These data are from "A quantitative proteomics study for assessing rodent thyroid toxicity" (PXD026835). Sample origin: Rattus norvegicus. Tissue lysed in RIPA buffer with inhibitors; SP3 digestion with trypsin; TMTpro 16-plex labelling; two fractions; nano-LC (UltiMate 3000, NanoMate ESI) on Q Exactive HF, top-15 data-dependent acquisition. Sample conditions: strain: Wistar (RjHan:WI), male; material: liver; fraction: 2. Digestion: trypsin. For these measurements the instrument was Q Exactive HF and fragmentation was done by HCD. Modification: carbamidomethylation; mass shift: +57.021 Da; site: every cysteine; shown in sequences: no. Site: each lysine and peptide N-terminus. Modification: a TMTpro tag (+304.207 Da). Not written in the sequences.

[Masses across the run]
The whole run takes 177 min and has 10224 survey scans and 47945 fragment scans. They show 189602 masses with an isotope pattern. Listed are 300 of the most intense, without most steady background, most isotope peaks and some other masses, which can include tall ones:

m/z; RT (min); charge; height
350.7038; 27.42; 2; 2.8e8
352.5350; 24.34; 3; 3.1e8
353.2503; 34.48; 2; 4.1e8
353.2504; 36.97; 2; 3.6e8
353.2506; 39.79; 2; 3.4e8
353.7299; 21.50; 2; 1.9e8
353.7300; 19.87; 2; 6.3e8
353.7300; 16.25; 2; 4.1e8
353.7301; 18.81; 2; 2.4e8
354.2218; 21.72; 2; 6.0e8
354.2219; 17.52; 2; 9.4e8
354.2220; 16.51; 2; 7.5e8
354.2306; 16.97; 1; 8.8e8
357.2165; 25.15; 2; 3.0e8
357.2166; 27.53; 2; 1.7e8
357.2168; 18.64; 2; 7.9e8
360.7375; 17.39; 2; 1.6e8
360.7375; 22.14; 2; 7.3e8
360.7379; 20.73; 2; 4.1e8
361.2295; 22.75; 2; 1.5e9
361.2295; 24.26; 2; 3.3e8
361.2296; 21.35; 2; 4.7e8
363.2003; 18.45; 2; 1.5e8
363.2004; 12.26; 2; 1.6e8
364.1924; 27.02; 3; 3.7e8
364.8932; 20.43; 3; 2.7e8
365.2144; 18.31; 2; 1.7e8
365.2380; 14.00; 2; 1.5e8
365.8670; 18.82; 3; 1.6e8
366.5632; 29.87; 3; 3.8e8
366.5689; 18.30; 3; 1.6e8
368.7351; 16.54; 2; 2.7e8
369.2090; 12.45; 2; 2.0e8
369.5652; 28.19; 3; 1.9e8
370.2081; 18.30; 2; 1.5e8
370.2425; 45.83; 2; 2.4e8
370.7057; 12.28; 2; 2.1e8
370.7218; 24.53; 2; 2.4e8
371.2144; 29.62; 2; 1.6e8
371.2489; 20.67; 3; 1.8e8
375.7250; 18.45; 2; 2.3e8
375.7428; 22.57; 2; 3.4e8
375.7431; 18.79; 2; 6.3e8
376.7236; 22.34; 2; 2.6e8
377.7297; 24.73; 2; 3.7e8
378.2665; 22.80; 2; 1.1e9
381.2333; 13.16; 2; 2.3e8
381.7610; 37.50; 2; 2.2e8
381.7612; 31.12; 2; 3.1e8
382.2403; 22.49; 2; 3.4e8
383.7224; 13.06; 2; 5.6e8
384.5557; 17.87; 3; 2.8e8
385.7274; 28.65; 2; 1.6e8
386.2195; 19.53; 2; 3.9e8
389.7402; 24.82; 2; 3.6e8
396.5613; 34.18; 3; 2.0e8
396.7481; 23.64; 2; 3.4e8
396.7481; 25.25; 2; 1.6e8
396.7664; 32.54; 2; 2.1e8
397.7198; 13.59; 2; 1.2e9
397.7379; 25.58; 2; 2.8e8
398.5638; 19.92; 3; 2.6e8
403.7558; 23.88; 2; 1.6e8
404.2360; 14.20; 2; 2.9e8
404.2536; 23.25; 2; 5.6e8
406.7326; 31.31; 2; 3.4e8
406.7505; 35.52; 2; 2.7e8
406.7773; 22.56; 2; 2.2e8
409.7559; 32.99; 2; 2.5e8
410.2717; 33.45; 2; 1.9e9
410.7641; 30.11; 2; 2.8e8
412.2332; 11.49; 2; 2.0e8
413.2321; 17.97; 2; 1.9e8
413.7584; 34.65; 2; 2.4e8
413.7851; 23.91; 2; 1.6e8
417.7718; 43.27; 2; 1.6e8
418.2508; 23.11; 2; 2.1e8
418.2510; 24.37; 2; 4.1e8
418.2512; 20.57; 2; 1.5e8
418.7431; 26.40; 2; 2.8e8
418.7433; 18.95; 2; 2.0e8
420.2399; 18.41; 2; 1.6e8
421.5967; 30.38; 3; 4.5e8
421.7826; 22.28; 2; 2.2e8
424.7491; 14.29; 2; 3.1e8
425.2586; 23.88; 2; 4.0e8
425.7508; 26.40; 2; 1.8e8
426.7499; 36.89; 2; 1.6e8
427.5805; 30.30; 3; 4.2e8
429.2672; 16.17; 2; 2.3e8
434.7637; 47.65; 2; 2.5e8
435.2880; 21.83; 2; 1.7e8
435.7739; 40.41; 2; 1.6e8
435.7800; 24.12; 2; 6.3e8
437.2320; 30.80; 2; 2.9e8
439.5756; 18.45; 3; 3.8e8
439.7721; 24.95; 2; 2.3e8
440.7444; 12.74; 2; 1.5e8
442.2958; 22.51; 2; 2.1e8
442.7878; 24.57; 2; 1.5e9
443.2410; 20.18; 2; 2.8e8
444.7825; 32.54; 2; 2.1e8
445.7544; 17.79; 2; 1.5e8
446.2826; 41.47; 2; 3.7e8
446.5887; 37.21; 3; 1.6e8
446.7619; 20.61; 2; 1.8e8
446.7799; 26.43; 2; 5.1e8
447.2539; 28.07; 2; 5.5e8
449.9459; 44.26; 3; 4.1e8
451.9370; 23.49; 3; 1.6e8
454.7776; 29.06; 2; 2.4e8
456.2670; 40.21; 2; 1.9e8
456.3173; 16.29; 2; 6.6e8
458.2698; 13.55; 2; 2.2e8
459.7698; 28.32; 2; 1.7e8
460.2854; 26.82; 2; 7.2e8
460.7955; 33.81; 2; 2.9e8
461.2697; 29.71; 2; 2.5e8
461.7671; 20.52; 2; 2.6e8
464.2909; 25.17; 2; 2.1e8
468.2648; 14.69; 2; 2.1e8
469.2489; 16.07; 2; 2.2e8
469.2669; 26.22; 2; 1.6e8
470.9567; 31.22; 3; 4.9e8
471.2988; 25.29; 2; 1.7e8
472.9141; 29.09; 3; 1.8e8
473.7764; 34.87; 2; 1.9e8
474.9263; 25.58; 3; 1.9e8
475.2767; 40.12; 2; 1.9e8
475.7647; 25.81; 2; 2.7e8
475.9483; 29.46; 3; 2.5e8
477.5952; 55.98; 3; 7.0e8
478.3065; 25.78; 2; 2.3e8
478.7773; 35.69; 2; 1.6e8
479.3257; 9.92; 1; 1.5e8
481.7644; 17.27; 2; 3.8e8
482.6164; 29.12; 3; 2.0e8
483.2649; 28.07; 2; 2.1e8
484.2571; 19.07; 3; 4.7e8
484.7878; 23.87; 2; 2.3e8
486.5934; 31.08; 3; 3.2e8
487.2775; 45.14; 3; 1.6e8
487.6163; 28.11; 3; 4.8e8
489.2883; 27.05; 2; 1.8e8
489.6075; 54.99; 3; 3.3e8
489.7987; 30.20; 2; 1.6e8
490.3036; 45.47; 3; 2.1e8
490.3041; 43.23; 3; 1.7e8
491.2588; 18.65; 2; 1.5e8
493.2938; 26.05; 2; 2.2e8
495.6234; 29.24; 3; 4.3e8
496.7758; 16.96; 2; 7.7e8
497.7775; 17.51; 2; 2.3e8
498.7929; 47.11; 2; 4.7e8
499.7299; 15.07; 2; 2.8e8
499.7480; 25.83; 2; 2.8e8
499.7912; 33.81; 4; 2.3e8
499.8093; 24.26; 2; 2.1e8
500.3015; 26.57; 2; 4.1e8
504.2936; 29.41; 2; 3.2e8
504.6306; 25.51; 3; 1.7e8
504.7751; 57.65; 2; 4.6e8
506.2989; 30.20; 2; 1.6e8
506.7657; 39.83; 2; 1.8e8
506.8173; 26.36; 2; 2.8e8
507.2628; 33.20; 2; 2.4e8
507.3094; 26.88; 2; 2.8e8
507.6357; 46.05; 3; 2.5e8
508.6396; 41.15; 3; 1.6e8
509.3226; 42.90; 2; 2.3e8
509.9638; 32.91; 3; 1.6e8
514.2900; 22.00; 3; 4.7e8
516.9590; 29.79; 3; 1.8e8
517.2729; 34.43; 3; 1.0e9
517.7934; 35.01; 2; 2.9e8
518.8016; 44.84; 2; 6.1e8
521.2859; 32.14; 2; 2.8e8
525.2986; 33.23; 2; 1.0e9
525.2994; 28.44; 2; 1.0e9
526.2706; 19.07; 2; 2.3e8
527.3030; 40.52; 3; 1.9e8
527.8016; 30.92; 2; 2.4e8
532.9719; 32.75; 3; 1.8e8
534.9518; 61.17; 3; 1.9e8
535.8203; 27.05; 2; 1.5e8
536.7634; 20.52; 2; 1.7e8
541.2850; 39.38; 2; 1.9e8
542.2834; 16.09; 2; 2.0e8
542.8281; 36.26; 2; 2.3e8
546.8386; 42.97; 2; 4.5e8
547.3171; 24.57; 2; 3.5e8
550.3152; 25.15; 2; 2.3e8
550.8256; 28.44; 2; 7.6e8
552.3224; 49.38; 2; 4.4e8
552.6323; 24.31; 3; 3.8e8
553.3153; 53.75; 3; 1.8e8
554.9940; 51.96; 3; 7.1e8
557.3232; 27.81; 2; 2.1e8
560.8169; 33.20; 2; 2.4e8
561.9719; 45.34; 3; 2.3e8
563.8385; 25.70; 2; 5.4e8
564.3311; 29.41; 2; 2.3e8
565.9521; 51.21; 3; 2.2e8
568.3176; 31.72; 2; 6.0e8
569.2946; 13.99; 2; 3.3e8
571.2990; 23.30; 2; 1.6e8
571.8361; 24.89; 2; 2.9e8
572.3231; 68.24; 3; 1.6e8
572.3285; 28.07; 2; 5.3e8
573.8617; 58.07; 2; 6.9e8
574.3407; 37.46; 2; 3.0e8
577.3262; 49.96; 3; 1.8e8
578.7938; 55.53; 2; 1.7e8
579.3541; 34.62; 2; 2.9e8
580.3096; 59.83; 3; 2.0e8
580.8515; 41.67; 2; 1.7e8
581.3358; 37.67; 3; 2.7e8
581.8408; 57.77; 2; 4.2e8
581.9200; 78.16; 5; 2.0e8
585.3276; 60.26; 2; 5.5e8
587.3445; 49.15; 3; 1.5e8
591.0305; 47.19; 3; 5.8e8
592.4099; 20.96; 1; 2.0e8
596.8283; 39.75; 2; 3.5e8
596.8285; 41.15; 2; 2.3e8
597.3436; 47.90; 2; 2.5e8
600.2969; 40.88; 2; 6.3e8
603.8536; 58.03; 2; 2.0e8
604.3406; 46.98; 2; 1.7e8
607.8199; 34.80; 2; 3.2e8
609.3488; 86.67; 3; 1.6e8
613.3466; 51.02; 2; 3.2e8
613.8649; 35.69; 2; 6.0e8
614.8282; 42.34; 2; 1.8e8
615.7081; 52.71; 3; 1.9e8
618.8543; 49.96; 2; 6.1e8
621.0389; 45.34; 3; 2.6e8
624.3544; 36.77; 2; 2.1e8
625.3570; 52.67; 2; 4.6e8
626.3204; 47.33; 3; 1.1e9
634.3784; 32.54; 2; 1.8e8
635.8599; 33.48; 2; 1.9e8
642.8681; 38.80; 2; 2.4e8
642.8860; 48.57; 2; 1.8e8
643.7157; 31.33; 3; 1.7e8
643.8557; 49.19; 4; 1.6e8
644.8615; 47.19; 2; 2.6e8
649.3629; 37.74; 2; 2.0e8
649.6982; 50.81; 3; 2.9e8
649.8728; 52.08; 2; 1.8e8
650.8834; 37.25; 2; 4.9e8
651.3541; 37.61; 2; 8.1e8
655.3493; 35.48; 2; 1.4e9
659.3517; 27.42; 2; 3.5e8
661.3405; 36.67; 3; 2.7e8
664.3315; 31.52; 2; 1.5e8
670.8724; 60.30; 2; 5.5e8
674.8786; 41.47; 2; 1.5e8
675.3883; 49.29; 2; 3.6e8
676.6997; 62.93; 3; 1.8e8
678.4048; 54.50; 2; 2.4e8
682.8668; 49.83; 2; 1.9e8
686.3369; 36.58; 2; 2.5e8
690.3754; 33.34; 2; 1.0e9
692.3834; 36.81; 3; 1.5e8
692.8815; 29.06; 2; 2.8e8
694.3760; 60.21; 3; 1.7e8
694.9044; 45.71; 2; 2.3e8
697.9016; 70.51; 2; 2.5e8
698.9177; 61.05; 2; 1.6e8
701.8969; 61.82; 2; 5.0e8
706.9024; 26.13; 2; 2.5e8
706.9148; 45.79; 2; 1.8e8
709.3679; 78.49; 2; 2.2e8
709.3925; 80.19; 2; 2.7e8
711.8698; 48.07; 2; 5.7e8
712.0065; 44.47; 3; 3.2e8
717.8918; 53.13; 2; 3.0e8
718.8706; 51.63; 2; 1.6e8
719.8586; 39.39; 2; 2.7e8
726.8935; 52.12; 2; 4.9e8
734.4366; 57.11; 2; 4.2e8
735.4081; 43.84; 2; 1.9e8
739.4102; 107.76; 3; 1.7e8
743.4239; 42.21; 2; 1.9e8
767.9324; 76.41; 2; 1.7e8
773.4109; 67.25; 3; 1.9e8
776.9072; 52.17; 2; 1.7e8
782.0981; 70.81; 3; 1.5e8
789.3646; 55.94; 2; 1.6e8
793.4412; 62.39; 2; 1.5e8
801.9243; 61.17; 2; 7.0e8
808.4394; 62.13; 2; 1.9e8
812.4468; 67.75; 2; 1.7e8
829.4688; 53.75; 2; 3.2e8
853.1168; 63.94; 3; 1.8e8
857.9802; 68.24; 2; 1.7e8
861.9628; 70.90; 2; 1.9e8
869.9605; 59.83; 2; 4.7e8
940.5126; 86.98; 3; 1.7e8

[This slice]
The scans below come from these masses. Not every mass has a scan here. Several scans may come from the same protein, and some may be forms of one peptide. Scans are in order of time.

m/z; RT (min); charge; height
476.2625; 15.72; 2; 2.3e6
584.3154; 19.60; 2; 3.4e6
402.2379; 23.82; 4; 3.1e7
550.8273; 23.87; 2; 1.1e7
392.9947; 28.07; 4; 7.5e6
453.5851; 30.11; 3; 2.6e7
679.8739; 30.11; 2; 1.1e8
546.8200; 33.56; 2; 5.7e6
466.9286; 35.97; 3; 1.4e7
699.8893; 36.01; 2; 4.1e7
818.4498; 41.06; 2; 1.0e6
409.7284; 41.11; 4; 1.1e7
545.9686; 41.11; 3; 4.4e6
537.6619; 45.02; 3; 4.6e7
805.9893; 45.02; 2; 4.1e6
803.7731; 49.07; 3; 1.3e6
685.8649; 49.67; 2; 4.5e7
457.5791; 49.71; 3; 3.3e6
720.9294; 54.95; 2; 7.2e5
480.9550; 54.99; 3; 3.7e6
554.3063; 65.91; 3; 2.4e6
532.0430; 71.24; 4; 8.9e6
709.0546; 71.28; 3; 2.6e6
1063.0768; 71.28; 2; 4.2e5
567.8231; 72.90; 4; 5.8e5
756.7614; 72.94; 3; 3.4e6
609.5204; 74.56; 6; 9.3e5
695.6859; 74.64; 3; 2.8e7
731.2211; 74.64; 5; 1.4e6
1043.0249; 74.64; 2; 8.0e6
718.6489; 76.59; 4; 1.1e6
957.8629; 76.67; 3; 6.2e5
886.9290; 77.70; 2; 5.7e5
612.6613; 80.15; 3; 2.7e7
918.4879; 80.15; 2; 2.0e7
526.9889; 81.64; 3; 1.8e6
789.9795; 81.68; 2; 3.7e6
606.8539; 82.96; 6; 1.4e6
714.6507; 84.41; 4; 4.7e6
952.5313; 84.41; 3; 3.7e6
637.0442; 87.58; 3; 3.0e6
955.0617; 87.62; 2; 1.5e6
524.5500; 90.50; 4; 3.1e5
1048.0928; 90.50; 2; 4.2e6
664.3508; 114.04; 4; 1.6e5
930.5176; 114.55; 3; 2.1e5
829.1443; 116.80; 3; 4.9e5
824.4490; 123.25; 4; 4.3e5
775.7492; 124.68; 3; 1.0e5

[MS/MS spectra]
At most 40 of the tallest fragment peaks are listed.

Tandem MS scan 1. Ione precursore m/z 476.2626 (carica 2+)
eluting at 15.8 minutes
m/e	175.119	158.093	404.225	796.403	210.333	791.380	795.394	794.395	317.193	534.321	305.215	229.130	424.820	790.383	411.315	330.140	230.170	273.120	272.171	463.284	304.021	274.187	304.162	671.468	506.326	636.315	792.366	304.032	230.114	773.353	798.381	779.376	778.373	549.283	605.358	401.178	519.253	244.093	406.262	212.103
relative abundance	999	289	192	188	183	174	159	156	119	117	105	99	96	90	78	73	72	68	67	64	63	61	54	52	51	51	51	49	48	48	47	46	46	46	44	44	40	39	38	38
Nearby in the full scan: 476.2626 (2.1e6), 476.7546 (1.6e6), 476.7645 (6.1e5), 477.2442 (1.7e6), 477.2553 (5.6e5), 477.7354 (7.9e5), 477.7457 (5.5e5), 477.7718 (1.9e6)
Peaks accounted for: 158.093 -> y1-NH3, 175.119 -> y1, 244.093 -> int. AGD, 273.120 -> y2-NH3, 305.215 -> intact tag, 330.140 -> y3-NH3, 401.178 -> y4-NH3, 406.262 -> b1, 463.284 -> b2, 506.326 -> a3, 534.321 -> b3, 605.358 -> b4
Best candidate: TGAAGDR (0.99)

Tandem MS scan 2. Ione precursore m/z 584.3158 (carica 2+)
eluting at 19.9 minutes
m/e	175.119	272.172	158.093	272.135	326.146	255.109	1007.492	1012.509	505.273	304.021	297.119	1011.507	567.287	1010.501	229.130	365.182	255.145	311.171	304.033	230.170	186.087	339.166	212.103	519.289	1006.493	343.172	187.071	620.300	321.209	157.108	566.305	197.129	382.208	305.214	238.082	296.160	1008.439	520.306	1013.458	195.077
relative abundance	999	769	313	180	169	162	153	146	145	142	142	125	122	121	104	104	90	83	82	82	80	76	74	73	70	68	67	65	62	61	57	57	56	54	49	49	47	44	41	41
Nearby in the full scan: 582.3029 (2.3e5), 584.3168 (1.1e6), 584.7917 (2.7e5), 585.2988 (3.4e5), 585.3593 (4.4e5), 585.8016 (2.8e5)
Peaks accounted for: 157.108 -> y1-H2O, 158.093 -> y1-NH3, 175.119 -> y1, 305.214 -> intact tag, 519.289 -> y5, 520.306 -> b2
Best candidate: SQETSGVR (0.45); or QSEMGRR (0.45)
The fragments do not clearly separate these candidates.

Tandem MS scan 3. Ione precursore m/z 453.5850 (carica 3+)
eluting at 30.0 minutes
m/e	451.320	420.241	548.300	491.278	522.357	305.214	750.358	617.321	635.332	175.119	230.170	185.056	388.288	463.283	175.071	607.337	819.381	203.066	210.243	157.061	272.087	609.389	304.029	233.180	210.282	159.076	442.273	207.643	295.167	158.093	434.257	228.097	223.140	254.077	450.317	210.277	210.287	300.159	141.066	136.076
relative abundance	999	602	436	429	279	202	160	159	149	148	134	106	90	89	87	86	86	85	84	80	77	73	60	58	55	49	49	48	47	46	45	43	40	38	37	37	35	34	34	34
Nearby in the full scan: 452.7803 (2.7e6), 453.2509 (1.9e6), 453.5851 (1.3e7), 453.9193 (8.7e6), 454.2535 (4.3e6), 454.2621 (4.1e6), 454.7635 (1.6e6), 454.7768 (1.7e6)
Peaks accounted for: 141.066 -> int. SA-H2O, 159.076 -> int. SA, 175.071 -> int. SD-CO, 185.056 -> int. SD-H2O, 203.066 -> int. SD, 305.214 -> intact tag, 420.241 -> b1, 451.320 -> y1, 463.283 -> a2, 491.278 -> b2, 522.357 -> y2, 548.300 -> b3, 607.337 -> a4, 609.389 -> y3, 617.321 -> b4-H2O, 635.332 -> b4, 750.358 -> b5, 819.381 -> b6-H2O
Best candidate: DAGSDSAK (0.99)

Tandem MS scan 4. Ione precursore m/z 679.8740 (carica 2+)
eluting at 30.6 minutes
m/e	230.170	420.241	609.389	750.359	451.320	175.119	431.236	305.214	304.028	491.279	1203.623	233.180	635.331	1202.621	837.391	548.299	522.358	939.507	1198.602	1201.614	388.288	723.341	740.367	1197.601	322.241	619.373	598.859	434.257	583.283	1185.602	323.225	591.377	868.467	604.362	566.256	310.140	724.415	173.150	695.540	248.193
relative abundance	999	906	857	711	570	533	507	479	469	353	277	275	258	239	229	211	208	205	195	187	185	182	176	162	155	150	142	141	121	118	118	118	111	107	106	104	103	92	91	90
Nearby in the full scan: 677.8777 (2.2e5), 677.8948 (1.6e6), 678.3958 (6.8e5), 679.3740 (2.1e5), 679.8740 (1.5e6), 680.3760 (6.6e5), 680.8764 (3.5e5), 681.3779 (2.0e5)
The same neutral mass as scan 3, in a different charge state. Recurring here: that scan's b1, b2, b3, b4, b5, y1, y2 and y3.
Peaks accounted for: 305.214 -> intact tag, 420.241 -> b1, 451.320 -> y1, 491.279 -> b2, 522.358 -> y2, 548.299 -> b3, 591.377 -> y3-H2O, 609.389 -> y3, 635.331 -> b4, 724.415 -> y4, 750.359 -> b5, 837.391 -> b6, 868.467 -> y6, 939.507 -> y7
Best candidate: DAGSDSAK (0.99)

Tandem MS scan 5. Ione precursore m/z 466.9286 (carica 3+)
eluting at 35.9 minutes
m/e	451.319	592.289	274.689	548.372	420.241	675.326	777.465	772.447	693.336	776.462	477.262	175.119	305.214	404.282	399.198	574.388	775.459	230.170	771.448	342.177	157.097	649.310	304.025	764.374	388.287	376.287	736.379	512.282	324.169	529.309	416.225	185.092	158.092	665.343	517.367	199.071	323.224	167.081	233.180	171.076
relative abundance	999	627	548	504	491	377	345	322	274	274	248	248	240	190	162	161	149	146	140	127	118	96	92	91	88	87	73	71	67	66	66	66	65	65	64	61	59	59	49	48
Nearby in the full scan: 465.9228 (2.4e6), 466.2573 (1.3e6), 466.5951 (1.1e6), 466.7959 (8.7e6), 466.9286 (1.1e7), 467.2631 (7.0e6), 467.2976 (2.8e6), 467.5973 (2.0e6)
Peaks accounted for: 157.097 -> int. SP-CO, 167.081 -> int. SP-H2O, 185.092 -> int. SP, 274.689 -> y2^2+, 305.214 -> intact tag, 420.241 -> b1, 451.319 -> y1, 477.262 -> b2, 548.372 -> y2, 592.289 -> b3, 665.343 -> a4, 675.326 -> b4-H2O, 693.336 -> b4, 736.379 -> a5, 764.374 -> b5
Best candidate: N[Deamidated]GDTASPK (0.99)

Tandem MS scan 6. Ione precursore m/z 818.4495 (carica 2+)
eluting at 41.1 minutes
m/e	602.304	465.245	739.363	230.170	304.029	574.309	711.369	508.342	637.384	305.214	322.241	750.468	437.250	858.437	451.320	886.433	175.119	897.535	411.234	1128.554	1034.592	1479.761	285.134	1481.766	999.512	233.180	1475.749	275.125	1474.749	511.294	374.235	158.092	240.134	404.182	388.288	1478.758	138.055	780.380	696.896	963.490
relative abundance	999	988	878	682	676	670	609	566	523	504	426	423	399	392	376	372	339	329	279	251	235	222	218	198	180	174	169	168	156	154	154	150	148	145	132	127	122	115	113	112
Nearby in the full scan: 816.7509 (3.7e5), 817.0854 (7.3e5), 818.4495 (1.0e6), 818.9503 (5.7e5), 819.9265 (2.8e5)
Peaks accounted for: 275.125 -> int. HH, 285.134 -> int. HF, 305.214 -> intact tag, 437.250 -> a1, 451.320 -> y1, 465.245 -> b1, 508.342 -> y2, 574.309 -> a2, 602.304 -> b2, 637.384 -> y3, 711.369 -> a3, 739.363 -> b3, 750.468 -> y4, 858.437 -> a4, 886.433 -> b4, 897.535 -> y5, 999.512 -> b5, 1034.592 -> y6, 1128.554 -> b6
Best candidate: CHHFLEGK (0.99)

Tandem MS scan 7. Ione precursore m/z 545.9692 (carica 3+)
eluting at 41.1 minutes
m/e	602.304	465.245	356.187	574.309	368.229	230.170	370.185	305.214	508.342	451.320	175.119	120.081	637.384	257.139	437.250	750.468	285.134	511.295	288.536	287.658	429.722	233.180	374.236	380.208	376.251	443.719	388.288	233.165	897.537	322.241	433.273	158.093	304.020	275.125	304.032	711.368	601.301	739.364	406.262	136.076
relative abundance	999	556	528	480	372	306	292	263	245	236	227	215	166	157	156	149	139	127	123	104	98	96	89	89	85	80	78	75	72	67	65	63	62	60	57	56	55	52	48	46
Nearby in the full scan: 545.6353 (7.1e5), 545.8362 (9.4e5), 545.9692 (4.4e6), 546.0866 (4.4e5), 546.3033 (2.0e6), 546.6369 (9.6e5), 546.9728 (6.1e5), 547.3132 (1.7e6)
Same neutral mass as scan 6, in a different charge state and at about the same time. Recurring here: scan 6's b1, b2, b3, y1, y2, y3, y4 and y5.
Peaks accounted for: 120.081 -> imm. F, 257.139 -> int. HF-CO, 275.125 -> int. HH, 285.134 -> int. HF, 305.214 -> intact tag, 370.185 -> b3^2+, 437.250 -> a1, 443.719 -> b4^2+, 451.320 -> y1, 465.245 -> b1, 508.342 -> y2, 574.309 -> a2, 602.304 -> b2, 637.384 -> y3, 711.368 -> a3, 739.364 -> b3, 750.468 -> y4, 897.537 -> y5
Best candidate: CHHFLEGK (0.99)

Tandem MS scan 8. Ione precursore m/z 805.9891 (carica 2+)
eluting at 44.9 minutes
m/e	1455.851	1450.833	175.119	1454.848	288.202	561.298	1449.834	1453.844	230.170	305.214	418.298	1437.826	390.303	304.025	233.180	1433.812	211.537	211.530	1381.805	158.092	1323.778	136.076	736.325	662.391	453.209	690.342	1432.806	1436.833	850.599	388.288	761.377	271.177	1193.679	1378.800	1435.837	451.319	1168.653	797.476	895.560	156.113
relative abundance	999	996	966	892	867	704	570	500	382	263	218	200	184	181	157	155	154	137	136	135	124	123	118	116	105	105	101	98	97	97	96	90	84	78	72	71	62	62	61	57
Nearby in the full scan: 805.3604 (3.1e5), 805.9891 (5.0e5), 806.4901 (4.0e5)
Peaks accounted for: 158.092 -> y1-NH3, 175.119 -> y1, 271.177 -> y2-NH3, 288.202 -> y2, 305.214 -> intact tag, 390.303 -> a1, 418.298 -> b1, 561.298 -> y5, 662.391 -> b7^2+, 690.342 -> y6, 761.377 -> y7, 797.476 -> precursor-NH3^2+, 850.599 -> b2, 1193.679 -> y8, 1323.778 -> b7
Best candidate: LKAEGSEIR (0.99)

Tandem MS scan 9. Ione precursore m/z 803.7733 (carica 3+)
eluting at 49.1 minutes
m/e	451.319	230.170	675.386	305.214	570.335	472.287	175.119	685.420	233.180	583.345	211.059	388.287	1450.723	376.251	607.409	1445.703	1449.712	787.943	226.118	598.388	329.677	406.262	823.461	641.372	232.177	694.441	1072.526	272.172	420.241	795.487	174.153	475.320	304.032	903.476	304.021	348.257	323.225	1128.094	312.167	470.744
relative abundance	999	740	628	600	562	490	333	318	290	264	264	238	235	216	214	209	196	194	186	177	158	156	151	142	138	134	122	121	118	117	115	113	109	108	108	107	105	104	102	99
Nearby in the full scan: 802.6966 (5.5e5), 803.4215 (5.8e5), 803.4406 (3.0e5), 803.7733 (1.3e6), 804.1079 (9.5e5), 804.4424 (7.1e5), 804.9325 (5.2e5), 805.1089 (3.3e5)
Peaks accounted for: 305.214 -> intact tag, 406.262 -> b1, 451.319 -> y1, 598.388 -> y2, 685.420 -> y3
Best candidate: TQKEENEEQSFK (0.90)

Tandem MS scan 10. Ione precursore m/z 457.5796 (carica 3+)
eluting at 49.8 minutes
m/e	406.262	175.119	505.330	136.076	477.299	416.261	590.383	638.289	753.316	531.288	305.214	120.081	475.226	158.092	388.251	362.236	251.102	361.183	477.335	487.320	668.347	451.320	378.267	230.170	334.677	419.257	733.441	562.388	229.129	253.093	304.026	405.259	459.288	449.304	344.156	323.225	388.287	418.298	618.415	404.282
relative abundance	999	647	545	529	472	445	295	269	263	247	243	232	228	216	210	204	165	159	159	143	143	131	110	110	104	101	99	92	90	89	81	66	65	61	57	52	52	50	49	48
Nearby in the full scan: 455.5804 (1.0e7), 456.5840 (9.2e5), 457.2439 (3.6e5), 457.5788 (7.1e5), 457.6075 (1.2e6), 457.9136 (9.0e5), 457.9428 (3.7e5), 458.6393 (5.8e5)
Peaks accounted for: 136.076 -> imm. Y, 158.092 -> y1-NH3, 175.119 -> y1, 305.214 -> intact tag, 344.156 -> y3-NH3, 361.183 -> y3, 378.267 -> a1, 406.262 -> b1, 475.226 -> y4, 477.335 -> a2, 487.320 -> b2-H2O, 505.330 -> b2, 618.415 -> b3, 638.289 -> y5, 733.441 -> b4, 753.316 -> y6
Best candidate: TVIDYNGER (0.99)
Another precursor seems to contribute: TALIHDGLAR (3+), giving 416.261 -> y4, 477.299 -> b2, 531.288 -> y5, 590.383 -> b3, 668.347 -> y6

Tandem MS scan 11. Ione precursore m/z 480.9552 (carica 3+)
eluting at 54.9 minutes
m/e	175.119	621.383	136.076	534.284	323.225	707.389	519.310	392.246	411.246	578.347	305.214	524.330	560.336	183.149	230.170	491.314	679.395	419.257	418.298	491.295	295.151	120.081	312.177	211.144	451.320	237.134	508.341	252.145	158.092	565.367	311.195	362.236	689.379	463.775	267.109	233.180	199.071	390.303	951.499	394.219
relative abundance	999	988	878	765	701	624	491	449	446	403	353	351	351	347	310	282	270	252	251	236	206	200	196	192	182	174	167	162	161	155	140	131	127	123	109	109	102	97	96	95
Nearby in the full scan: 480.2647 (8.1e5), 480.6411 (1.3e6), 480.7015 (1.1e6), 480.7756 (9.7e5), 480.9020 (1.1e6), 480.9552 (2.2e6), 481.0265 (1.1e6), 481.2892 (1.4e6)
Peaks accounted for: 158.092 -> y1-NH3, 175.119 -> y1, 183.149 -> int. LP-CO, 211.144 -> int. LP, 237.134 -> int. VH, 295.151 -> y2-NH3, 305.214 -> intact tag, 311.195 -> y5^2+, 312.177 -> y2, 392.246 -> b1, 394.219 -> y3-NH3, 411.246 -> y3, 491.314 -> b2, 524.330 -> y4, 560.336 -> b3-H2O, 578.347 -> b3, 621.383 -> y5, 679.395 -> a4, 689.379 -> b4-H2O, 707.389 -> b4
Best candidate: SVSELPIVHR (0.99)

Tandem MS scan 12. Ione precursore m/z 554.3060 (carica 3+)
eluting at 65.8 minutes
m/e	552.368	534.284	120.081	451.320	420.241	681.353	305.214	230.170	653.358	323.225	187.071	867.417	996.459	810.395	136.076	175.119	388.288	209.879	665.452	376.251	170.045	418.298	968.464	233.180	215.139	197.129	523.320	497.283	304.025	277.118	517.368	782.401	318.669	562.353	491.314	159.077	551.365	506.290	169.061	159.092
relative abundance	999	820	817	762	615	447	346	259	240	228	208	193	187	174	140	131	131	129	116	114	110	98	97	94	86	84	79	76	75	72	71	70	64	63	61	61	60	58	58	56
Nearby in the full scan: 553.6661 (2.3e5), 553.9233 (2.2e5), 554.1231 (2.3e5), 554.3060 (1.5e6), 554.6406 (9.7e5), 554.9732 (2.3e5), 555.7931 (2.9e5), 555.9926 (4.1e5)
Peaks accounted for: 120.081 -> imm. F, 159.077 -> int. EG-CO, 169.061 -> int. EG-H2O, 187.071 -> int. EG, 197.129 -> int. IT-H2O, 215.139 -> int. IT, 277.118 -> int. FE, 305.214 -> intact tag, 420.241 -> b1, 451.320 -> y1, 506.290 -> a2, 534.284 -> b2, 552.368 -> y2, 653.358 -> a3, 665.452 -> y3, 681.353 -> b3, 782.401 -> a4, 810.395 -> b4, 867.417 -> b5, 968.464 -> a6, 996.459 -> b6
Best candidate: N[Deamidated]NFEGEITK (0.98)

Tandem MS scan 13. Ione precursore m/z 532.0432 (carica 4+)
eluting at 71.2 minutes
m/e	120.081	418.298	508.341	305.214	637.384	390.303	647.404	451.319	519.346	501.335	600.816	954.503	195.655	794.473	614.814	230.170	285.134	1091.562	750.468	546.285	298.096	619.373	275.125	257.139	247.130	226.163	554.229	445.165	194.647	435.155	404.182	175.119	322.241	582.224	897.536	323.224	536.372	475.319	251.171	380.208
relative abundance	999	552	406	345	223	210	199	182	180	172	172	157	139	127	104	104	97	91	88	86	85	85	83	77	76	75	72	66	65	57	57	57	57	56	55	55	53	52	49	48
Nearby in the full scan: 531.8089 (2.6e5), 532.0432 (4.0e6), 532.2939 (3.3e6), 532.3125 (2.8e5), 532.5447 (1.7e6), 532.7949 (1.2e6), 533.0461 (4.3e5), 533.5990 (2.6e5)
Relative to scan 7, this peptide measures about 489.26 Da heavier. The peaks in common include that scan's y1, y2, y3, y4 and y5. Moved by the same mass, divided by the ion's charge: that scan's b1 to 954.503 (b5 here), b2 to 1091.562 (b6 here), b3^2+ to 614.814 (b7^2+ here).
Peaks accounted for: 120.081 -> imm. F, 226.163 -> y1^2+, 247.130 -> int. HH-CO, 257.139 -> int. HF-CO, 275.125 -> int. HH, 285.134 -> int. HF, 298.096 -> int. CH, 305.214 -> intact tag, 390.303 -> a1, 418.298 -> b1, 435.155 -> int. CHH, 445.165 -> int. FCH, 451.319 -> y1, 501.335 -> b2-H2O, 508.341 -> y2, 519.346 -> b2, 546.285 -> b6^2+, 582.224 -> int. FCHH, 614.814 -> b7^2+, 619.373 -> y3-H2O, 637.384 -> y3, 647.404 -> b3, 750.468 -> y4, 794.473 -> b4, 897.536 -> y5, 954.503 -> b5, 1091.562 -> b6
Best candidate: ITQFCHHFLEGK (0.99)

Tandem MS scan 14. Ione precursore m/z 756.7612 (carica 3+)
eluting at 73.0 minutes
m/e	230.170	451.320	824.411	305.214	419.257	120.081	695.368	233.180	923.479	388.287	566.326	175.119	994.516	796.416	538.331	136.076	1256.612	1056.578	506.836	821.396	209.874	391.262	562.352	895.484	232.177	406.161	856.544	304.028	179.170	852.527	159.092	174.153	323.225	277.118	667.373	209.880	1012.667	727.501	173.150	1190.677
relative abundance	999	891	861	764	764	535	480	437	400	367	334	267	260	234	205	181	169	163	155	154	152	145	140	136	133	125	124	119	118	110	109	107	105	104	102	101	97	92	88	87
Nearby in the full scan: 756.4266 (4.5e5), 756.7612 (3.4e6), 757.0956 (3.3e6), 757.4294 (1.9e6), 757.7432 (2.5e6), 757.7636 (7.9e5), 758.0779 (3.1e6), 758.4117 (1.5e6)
Peaks accounted for: 120.081 -> imm. F, 277.118 -> int. FE, 305.214 -> intact tag, 391.262 -> a1, 406.161 -> int. FEE, 419.257 -> b1, 451.320 -> y1, 506.836 -> y3^2+, 538.331 -> a2, 562.352 -> int. EK, 566.326 -> b2, 667.373 -> a3, 695.368 -> b3, 796.416 -> a4, 824.411 -> b4, 895.484 -> a5, 923.479 -> b5, 994.516 -> b6, 1012.667 -> y3, 1256.612 -> b8
Best candidate: NFEEVAFDEKK (0.99)

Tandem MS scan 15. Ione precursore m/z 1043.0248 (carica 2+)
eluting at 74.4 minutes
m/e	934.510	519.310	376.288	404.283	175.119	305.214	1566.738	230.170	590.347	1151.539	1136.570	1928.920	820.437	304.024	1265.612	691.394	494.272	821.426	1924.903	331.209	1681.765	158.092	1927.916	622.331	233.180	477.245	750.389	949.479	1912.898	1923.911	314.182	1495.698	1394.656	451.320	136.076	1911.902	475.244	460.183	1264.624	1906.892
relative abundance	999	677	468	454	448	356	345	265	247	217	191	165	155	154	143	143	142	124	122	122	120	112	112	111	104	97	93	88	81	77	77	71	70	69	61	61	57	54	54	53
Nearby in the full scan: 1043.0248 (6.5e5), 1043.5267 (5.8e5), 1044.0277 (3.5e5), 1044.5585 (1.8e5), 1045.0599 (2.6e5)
Peaks accounted for: 136.076 -> imm. Y, 158.092 -> y1-NH3, 175.119 -> y1, 305.214 -> intact tag, 314.182 -> y3-NH3, 331.209 -> y3, 376.288 -> a1, 404.283 -> b1, 477.245 -> y4-NH3, 494.272 -> y4, 519.310 -> b2, 590.347 -> b3, 622.331 -> y5, 691.394 -> b4, 750.389 -> y6, 820.437 -> b5, 821.426 -> y7, 934.510 -> y8, 949.479 -> b6, 1136.570 -> y10, 1151.539 -> b8, 1264.624 -> b9, 1265.612 -> y11, 1394.656 -> y12, 1495.698 -> y13, 1566.738 -> y14, 1681.765 -> y15
Best candidate: VDATEESDLAQQYGVR (0.99)

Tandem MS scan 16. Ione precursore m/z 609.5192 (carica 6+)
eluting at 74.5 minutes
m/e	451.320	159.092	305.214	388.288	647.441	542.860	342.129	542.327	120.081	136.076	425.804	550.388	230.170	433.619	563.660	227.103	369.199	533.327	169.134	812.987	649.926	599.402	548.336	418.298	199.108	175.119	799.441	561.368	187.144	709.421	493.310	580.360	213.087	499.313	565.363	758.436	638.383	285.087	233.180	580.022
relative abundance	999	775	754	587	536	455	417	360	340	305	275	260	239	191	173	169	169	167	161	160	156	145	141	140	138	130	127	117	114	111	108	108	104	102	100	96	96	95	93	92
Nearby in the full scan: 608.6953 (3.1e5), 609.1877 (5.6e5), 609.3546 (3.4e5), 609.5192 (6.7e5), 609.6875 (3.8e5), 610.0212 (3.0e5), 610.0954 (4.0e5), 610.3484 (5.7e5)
Peaks accounted for: 159.092 -> imm. W, 305.214 -> intact tag, 342.129 -> int. PED, 418.298 -> b1, 425.804 -> b2^2+, 451.320 -> y1, 542.860 -> b4^2+, 550.388 -> y2, 563.660 -> b9^3+, 599.402 -> b5^2+, 647.441 -> y3
Best candidate: IKPHLM[Oxidation]SQELPEDWDKQPVK picked at isotope +1 (0.85); or something unlisted (0.15)

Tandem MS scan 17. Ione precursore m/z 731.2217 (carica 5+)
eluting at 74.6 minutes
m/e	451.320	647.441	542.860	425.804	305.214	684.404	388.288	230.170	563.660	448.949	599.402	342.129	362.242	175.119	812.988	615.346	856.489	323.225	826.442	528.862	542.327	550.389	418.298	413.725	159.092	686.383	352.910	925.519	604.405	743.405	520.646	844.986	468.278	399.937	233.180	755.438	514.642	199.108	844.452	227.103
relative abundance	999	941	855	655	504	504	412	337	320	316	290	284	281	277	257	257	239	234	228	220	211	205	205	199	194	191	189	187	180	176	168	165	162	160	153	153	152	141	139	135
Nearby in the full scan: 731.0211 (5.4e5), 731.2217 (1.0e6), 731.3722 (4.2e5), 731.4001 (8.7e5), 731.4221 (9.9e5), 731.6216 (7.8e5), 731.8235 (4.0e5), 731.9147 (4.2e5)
Peaks accounted for: 159.092 -> imm. W, 199.108 -> int. PE-CO, 227.103 -> int. PE, 305.214 -> intact tag, 342.129 -> int. PED, 362.242 -> b4^3+, 399.937 -> b5^3+, 418.298 -> b1, 425.804 -> b2^2+, 448.949 -> b6^3+, 451.320 -> y1, 520.646 -> b8^3+, 542.860 -> b4^2+, 550.389 -> y2, 563.660 -> b9^3+, 599.402 -> b5^2+, 604.405 -> y5^2+, 647.441 -> y3, 844.986 -> b9^2+, 925.519 -> y10^2+
Best candidate: IKPHLM[Oxidation]SQELPEDWDKQPVK picked at isotope +1 (0.99)

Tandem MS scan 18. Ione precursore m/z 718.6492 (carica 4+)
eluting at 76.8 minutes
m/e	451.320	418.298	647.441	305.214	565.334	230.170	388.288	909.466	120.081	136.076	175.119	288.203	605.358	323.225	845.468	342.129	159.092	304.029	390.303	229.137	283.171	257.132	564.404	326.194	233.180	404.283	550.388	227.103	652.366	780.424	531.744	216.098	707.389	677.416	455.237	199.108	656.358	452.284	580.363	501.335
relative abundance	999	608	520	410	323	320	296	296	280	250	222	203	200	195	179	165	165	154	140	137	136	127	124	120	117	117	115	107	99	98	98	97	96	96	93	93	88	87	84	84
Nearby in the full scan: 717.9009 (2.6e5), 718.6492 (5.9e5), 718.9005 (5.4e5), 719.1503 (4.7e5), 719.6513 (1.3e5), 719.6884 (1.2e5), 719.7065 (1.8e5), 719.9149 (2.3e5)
Peaks accounted for: 159.092 -> imm. W, 199.108 -> int. PE-CO, 216.098 -> int. SQ, 227.103 -> int. PE, 305.214 -> intact tag, 342.129 -> int. PED, 390.303 -> a1, 418.298 -> b1, 451.320 -> y1, 501.335 -> b2-CH4SO, 550.388 -> y2, 565.334 -> b2, 647.441 -> y3, 652.366 -> b3, 780.424 -> b4, 845.468 -> b5-CH4SO, 909.466 -> b5
Best candidate: LM[Oxidation]SQELPEDWDKQPVK (0.99)

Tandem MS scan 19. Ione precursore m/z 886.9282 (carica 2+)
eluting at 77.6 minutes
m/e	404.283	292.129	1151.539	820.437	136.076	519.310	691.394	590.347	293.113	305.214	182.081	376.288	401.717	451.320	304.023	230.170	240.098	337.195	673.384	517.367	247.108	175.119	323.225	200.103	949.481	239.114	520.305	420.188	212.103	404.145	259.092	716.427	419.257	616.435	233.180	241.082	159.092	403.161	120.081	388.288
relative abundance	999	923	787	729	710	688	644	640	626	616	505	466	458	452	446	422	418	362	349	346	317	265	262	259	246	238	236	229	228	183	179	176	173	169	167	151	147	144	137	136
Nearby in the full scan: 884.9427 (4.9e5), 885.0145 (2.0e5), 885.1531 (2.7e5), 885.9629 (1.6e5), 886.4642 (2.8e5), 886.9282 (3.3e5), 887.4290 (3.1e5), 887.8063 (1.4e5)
Compared with scan 15, the neutral mass is about 312.19 Da lighter. Recurring here: scan 15's b1, b2, b3, b4, b5, b6 and b8. Shifted by that mass: that scan's y4 to 182.081 (y1 here).
Peaks accounted for: 136.076 -> imm. Y, 182.081 -> y1, 200.103 -> int. AQ, 241.082 -> int. EE-H2O, 259.092 -> int. EE, 292.129 -> y2-H2O, 293.113 -> y2-NH3, 305.214 -> intact tag, 376.288 -> a1, 404.283 -> b1, 420.188 -> y3-H2O, 519.310 -> b2, 590.347 -> b3, 673.384 -> b4-H2O, 691.394 -> b4, 820.437 -> b5, 949.481 -> b6, 1151.539 -> b8
Best candidate: VDATEESDLAQQY (0.99)

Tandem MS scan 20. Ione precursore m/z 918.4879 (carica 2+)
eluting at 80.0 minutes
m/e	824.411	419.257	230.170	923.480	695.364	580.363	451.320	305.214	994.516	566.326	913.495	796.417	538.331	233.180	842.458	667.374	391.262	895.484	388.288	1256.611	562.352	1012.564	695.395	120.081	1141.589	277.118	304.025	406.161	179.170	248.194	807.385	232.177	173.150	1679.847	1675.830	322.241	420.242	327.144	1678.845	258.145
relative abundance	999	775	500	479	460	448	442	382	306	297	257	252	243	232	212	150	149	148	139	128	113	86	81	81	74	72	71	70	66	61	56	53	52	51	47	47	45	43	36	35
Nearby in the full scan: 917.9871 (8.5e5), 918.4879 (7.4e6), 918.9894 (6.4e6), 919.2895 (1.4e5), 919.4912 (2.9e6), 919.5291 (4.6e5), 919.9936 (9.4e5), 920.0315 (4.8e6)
Compared with scan 14, this peptide measures about 432.30 Da lighter. The peaks in common include that scan's b1, b2, b3, b4, b5, b6, b8 and y1. Shifted by that mass: scan 14's y3 to 580.363 (y2 here).
Peaks accounted for: 120.081 -> imm. F, 277.118 -> int. FE, 305.214 -> intact tag, 391.262 -> a1, 406.161 -> int. FEE, 419.257 -> b1, 451.320 -> y1, 538.331 -> a2, 562.352 -> y2-H2O, 566.326 -> b2, 580.363 -> y2, 667.374 -> a3, 695.364 -> b3, 695.395 -> y3, 796.417 -> a4, 807.385 -> b4-NH3, 824.411 -> b4, 842.458 -> y4, 895.484 -> y5-H2O, 913.495 -> y5, 923.480 -> b5, 994.516 -> b6, 1012.564 -> y6, 1141.589 -> b7, 1256.611 -> b8
Best candidate: NFEEVAFDEK (0.99)

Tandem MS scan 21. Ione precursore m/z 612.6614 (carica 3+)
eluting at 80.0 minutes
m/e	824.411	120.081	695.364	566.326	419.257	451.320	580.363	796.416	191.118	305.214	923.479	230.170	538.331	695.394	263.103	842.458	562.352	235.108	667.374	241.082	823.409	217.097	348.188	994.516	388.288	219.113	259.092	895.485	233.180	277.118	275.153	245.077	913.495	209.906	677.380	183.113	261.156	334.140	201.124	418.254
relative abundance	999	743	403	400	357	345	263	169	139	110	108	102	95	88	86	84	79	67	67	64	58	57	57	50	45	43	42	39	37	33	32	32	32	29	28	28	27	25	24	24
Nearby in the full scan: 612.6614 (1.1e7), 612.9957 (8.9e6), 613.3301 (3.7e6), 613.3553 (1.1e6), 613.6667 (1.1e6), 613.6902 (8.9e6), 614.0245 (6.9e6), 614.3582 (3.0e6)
Same neutral mass as scan 20, at another charge and at about the same time. The peaks in common include that scan's b4, b5, b6, y1, y2, y3, y4 and y5.
Peaks accounted for: 120.081 -> imm. F, 191.118 -> int. AF-CO, 219.113 -> int. AF, 235.108 -> int. FD-CO, 241.082 -> int. EE-H2O, 245.077 -> int. DE, 259.092 -> int. EE, 263.103 -> int. FD, 277.118 -> int. FE, 305.214 -> intact tag, 334.140 -> int. AFD, 419.257 -> b1, 451.320 -> y1, 538.331 -> a2, 562.352 -> y2-H2O, 566.326 -> b2, 580.363 -> y2, 667.374 -> a3, 677.380 -> y3-H2O, 695.364 -> b3, 695.394 -> y3, 796.416 -> a4, 824.411 -> b4, 842.458 -> y4, 895.485 -> y5-H2O, 913.495 -> y5, 923.479 -> b5, 994.516 -> b6
Best candidate: NFEEVAFDEK (0.99)

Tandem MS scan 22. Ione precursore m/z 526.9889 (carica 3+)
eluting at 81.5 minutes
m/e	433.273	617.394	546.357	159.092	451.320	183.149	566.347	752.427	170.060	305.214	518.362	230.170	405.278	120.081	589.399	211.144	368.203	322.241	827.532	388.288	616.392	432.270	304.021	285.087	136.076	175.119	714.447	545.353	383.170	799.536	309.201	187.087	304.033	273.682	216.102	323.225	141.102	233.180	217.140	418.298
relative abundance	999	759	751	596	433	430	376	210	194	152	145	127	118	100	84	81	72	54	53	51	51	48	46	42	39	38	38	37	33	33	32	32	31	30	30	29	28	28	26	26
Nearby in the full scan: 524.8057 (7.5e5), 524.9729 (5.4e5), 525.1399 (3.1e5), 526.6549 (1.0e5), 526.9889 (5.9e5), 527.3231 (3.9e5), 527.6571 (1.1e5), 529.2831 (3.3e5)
Peaks accounted for: 159.092 -> imm. W, 183.149 -> int. PI-CO, 211.144 -> int. PI, 305.214 -> intact tag, 368.203 -> y3-NH3^2+, 405.278 -> a1, 433.273 -> b1, 451.320 -> y1, 518.362 -> a2, 546.357 -> b2, 566.347 -> y2, 589.399 -> a3, 617.394 -> b3, 714.447 -> b4, 752.427 -> y3, 799.536 -> a5, 827.532 -> b5
Best candidate: QLAPIWDK (0.99)

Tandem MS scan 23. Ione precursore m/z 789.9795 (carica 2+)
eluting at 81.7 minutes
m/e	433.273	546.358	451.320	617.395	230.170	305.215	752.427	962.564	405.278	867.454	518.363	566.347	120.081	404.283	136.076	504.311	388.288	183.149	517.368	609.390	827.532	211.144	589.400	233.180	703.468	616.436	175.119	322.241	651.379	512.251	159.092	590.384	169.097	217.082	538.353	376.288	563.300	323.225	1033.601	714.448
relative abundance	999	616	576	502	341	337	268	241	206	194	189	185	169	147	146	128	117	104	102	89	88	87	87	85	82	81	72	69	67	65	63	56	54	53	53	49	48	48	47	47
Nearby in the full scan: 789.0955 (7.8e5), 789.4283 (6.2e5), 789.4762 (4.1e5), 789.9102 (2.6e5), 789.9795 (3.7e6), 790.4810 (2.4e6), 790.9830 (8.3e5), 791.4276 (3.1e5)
Same neutral mass as scan 22, at another charge and at about the same time. Shared peaks include that scan's b1, b2, b3, b4, b5, y1, y2 and y3.
Peaks accounted for: 159.092 -> imm. W, 169.097 -> int. AP, 183.149 -> int. PI-CO, 211.144 -> int. PI, 305.215 -> intact tag, 405.278 -> a1, 433.273 -> b1, 451.320 -> y1, 512.251 -> int. PIWD, 518.363 -> a2, 546.358 -> b2, 566.347 -> y2, 589.400 -> a3, 617.395 -> b3, 714.448 -> b4, 752.427 -> y3, 827.532 -> b5, 962.564 -> y5, 1033.601 -> y6
Best candidate: QLAPIWDK (0.99)

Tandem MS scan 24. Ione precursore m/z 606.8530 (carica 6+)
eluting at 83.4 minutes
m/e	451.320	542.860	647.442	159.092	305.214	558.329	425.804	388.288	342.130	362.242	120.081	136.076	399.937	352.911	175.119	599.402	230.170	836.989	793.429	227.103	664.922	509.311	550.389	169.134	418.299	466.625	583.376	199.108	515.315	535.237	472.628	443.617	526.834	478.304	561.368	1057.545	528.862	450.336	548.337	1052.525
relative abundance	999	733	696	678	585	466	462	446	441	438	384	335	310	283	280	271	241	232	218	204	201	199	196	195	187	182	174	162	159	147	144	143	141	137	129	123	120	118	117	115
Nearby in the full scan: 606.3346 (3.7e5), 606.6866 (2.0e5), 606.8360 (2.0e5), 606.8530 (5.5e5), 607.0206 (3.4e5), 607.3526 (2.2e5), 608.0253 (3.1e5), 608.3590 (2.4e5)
Peaks accounted for: 159.092 -> imm. W, 199.108 -> int. PE-CO, 227.103 -> int. PE, 305.214 -> intact tag, 342.130 -> int. PED, 362.242 -> b4^3+, 399.937 -> b5^3+, 418.299 -> b1, 425.804 -> b2^2+, 443.617 -> b6^3+, 451.320 -> y1, 472.628 -> b7^3+, 515.315 -> b8^3+, 542.860 -> b4^2+, 548.337 -> int. DK, 550.389 -> y2, 558.329 -> b9^3+, 561.368 -> int. KQ, 599.402 -> b5^2+, 647.442 -> y3, 664.922 -> b6^2+, 836.989 -> b9^2+
Best candidate: IKPHLMSQELPEDWDKQPVK picked at isotope +1 (0.99)

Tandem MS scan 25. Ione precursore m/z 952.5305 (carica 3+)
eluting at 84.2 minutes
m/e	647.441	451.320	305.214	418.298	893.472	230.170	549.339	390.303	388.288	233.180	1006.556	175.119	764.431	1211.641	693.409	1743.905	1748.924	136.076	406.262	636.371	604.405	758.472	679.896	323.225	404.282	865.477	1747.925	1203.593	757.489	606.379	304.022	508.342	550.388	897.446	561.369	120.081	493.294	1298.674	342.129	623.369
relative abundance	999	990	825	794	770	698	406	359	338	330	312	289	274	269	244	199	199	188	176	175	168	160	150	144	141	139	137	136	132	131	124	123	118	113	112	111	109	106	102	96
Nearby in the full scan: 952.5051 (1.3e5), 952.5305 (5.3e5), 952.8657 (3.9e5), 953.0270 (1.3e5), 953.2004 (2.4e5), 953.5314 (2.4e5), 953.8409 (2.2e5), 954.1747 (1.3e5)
Relative to scan 18, this peptide measures about 16.00 Da lighter. Recurring here: scan 18's b1, y1, y2 and y3. Moved by the same mass: scan 18's b2 to 549.339, b3 to 636.371, b4 to 764.431, b5 to 893.472.
Peaks accounted for: 305.214 -> intact tag, 342.129 -> int. PED, 390.303 -> a1, 418.298 -> b1, 451.320 -> y1, 549.339 -> b2, 550.388 -> y2, 561.369 -> int. KQ, 604.405 -> y5^2+, 636.371 -> b3, 647.441 -> y3, 757.489 -> y4-H2O, 758.472 -> y4-NH3, 764.431 -> b4, 865.477 -> a5, 893.472 -> b5, 1006.556 -> b6
Best candidate: LMSQELPEDWDKQPVK (0.99)

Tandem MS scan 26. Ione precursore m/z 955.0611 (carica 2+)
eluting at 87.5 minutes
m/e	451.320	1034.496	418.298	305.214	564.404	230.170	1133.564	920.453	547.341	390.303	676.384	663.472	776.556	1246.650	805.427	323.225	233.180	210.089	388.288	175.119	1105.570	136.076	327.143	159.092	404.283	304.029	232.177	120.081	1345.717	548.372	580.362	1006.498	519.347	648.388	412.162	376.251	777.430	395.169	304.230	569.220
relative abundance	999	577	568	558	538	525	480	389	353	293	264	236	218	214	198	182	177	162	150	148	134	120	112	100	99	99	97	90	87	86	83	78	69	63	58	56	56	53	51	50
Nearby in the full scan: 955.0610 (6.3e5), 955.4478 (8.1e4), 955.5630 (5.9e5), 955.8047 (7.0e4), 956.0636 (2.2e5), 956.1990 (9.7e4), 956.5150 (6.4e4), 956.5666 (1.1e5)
Peaks accounted for: 305.214 -> intact tag, 390.303 -> a1, 418.298 -> b1, 451.320 -> y1, 519.347 -> a2, 547.341 -> b2, 564.404 -> y2, 648.388 -> a3, 663.472 -> y3, 676.384 -> b3, 776.556 -> y4, 777.430 -> a4, 805.427 -> b4, 920.453 -> b5, 1006.498 -> a6, 1034.496 -> b6, 1105.570 -> a7, 1133.564 -> b7, 1246.650 -> b8, 1345.717 -> b9
Best candidate: LEEEDNVLVLK (0.99)

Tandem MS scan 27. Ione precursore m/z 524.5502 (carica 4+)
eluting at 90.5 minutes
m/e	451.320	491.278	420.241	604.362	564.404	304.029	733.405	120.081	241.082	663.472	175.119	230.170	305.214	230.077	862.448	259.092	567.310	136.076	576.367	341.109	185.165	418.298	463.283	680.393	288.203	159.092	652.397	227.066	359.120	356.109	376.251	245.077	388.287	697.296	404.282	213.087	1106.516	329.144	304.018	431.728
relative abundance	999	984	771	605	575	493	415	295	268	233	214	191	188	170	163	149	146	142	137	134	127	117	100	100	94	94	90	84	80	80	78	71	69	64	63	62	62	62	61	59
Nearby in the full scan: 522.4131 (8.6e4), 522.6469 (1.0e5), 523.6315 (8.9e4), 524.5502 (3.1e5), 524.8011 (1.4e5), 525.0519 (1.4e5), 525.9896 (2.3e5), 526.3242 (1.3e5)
Against scan 26, this peptide measures about 186.06 Da heavier. Shared peaks include that scan's y1, y2 and y3. Shifted by that mass: that scan's b1 to 604.362 (b3 here), b2 to 733.405 (b4 here), b3 to 862.448 (b5 here), b5 to 1106.516 (b7 here).
Peaks accounted for: 227.066 -> int. ED-H2O, 230.077 -> int. DN, 241.082 -> int. EE-H2O, 245.077 -> int. ED, 259.092 -> int. EE, 305.214 -> intact tag, 329.144 -> int. DNV, 341.109 -> int. EDN-H2O, 359.120 -> int. EDN, 420.241 -> b1, 451.320 -> y1, 463.283 -> a2, 491.278 -> b2, 564.404 -> y2, 576.367 -> a3, 604.362 -> b3, 663.472 -> y3, 733.405 -> b4, 862.448 -> b5, 1106.516 -> b7
Best candidate: DALEEEDNVLVLK (0.99)

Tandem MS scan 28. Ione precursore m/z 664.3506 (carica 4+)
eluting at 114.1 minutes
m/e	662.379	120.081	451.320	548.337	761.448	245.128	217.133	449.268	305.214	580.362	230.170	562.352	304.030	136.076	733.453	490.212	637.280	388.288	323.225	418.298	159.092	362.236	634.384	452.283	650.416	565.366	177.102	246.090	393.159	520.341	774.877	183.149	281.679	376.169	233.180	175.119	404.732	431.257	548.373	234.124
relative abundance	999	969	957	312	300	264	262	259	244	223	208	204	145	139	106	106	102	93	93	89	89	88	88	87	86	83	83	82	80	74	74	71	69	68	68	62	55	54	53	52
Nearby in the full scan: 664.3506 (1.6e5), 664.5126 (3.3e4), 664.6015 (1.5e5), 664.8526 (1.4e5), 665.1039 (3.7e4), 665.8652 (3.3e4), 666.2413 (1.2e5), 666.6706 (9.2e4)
Peaks accounted for: -
Best candidate: none found

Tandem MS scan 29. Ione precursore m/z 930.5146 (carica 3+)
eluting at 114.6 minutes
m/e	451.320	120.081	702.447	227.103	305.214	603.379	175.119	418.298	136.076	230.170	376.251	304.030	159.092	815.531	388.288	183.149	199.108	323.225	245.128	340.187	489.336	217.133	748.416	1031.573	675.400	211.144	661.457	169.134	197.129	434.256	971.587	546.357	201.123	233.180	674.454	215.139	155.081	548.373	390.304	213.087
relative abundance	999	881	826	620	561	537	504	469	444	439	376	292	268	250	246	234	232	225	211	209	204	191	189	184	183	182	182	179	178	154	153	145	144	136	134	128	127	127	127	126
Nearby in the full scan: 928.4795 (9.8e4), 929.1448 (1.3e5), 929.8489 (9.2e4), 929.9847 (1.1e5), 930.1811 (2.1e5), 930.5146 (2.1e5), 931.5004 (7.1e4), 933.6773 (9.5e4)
Peaks accounted for: 175.119 -> y1, 305.214 -> intact tag, 340.187 -> int. PEL, 376.251 -> b1, 489.336 -> b2, 546.357 -> b3, 603.379 -> b4, 674.454 -> a5, 702.447 -> b5, 815.531 -> b6, 971.587 -> b8-H2O, 1031.573 -> y9
Best candidate: AIGGVISSPELAEDLTGTEILLER picked at isotope +2 (0.90)

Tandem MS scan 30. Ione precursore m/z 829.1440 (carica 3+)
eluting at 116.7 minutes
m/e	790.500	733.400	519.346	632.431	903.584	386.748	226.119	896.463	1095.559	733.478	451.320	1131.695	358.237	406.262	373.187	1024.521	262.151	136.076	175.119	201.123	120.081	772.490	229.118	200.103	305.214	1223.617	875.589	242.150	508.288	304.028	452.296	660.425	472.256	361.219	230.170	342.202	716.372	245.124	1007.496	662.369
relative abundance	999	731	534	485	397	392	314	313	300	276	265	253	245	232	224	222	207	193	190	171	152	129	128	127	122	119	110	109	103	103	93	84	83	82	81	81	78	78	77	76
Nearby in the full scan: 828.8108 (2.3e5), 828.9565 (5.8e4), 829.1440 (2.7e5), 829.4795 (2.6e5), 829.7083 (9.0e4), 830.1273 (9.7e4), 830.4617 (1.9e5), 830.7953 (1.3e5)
Peaks accounted for: -
Best candidate: unknown

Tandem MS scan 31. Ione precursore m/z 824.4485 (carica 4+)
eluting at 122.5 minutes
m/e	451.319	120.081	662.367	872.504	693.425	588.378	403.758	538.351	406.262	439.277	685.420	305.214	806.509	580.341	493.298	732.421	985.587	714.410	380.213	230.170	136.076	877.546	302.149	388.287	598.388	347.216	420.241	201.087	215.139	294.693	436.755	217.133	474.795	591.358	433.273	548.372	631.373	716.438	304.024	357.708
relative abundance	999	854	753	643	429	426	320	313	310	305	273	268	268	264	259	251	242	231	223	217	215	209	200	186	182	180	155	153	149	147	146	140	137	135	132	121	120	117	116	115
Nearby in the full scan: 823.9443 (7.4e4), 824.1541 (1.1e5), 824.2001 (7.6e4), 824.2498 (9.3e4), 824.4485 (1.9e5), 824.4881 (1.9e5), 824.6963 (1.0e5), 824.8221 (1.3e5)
Peaks accounted for: 120.081 -> imm. F, 302.149 -> int. PFG, 305.214 -> intact tag, 433.273 -> b1, 451.319 -> y1, 538.351 -> y2, 580.341 -> b2, 685.420 -> y3, 693.425 -> b3, 806.509 -> b4, 877.546 -> b5
Best candidate: QFLLAAEAVDDIPFGITSNSDVFSK picked at isotope +2 (0.90)

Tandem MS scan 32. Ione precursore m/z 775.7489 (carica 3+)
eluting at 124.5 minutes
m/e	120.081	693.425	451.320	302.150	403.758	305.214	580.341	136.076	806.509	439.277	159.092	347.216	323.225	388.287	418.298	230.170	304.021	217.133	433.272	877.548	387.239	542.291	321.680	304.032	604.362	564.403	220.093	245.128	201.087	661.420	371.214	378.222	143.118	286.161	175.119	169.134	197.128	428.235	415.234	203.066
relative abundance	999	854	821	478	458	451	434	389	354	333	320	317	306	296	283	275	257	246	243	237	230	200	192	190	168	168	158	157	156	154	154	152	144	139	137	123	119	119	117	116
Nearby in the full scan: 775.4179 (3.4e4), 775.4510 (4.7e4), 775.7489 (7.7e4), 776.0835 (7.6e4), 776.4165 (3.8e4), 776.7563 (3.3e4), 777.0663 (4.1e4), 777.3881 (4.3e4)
Peaks accounted for: 120.081 -> imm. F, 203.066 -> y2-NH3, 220.093 -> y2, 302.150 -> int. PFG, 305.214 -> intact tag, 415.234 -> int. IPFG, 433.272 -> b1, 580.341 -> b2, 693.425 -> b3, 806.509 -> b4, 877.548 -> b5
Best candidate: QFLLAAEAVDDIPFGITSN (0.90)

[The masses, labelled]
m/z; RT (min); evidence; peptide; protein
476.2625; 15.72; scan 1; TGAAGDR; Kif13b
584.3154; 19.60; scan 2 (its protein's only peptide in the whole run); SQETSGVR (only a guess); Utrn, if the peptide is right (rests on one peptide)
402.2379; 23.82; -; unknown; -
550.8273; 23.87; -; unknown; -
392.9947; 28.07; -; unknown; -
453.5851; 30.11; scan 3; DAGSDSAK; P4hb
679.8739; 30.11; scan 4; DAGSDSAK; P4hb
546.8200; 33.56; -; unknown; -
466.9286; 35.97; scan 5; N[Deamidated]GDTASPK; P4hb
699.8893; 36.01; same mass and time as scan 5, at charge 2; N[Deamidated]GDTASPK; P4hb
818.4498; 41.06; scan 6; CHHFLEGK; P4hb
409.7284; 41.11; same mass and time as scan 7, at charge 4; CHHFLEGK; P4hb
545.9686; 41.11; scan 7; CHHFLEGK; P4hb
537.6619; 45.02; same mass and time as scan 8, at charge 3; LKAEGSEIR; P4hb
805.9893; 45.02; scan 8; LKAEGSEIR; P4hb
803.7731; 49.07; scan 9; TQKEENEEQSFK; Kif13b
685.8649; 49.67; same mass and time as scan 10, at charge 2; TVIDYNGER; P4hb
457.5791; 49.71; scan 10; TVIDYNGER; P4hb
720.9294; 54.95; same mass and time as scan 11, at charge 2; SVSELPIVHR; Igg-2a
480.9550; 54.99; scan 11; SVSELPIVHR; Igg-2a
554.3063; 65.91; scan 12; N[Deamidated]NFEGEITK; P4hb
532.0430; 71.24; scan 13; ITQFCHHFLEGK; P4hb
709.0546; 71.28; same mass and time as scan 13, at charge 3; ITQFCHHFLEGK; P4hb
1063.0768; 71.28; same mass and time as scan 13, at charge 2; ITQFCHHFLEGK; P4hb
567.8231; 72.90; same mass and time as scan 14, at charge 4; NFEEVAFDEKK; P4hb
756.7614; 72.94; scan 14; NFEEVAFDEKK; P4hb
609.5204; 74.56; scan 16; IKPHLM[Oxidation]SQELPEDWDKQPVK picked at isotope +1; P4hb
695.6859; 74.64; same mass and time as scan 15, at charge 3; VDATEESDLAQQYGVR; P4hb
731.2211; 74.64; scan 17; IKPHLM[Oxidation]SQELPEDWDKQPVK picked at isotope +1; P4hb
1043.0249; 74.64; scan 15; VDATEESDLAQQYGVR; P4hb
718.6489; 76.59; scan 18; LM[Oxidation]SQELPEDWDKQPVK; P4hb
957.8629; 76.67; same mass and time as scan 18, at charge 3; LM[Oxidation]SQELPEDWDKQPVK; P4hb
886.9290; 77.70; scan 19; VDATEESDLAQQY; P4hb
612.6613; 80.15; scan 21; NFEEVAFDEK; P4hb
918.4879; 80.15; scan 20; NFEEVAFDEK; P4hb
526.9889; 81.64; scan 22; QLAPIWDK; P4hb
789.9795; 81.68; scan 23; QLAPIWDK; P4hb
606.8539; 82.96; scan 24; IKPHLMSQELPEDWDKQPVK picked at isotope +1; P4hb
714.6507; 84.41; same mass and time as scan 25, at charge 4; LMSQELPEDWDKQPVK; P4hb
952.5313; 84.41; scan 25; LMSQELPEDWDKQPVK; P4hb
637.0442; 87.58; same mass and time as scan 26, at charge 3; LEEEDNVLVLK; P4hb
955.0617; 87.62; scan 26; LEEEDNVLVLK; P4hb
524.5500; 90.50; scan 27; DALEEEDNVLVLK; P4hb
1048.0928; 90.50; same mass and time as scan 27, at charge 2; DALEEEDNVLVLK; P4hb
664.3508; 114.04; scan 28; unknown; -
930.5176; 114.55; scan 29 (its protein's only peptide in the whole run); AIGGVISSPELAEDLTGTEILLER picked at isotope +2; Spta1 (rests on one peptide)
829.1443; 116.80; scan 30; unknown; -
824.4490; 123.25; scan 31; QFLLAAEAVDDIPFGITSNSDVFSK picked at isotope +2; P4hb
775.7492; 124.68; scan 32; QFLLAAEAVDDIPFGITSN; P4hb

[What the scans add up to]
- Scans 1 and 9: 2 peptides of Kinesin family member 13B (Kif13b, A0ABK0LK29). These scans cover residues 208-219 and 337-343 of its 1917 residues.
- Scans 3, 4, 5, 6, 7, 8, 10, 12, 13, 14, 15, 16, 17, 18, 19, 20, 21, 22, 23, 24, 25, 26, 27, 31 and 32: 18 peptides of Protein disulfide-isomerase (P4hb, P04785). These scans cover residues 20-32, 72-80, 84-99, 109-116, 165-197, 216-224, 341-372, 378-388, 404-411 and 455-463 of its 509 residues.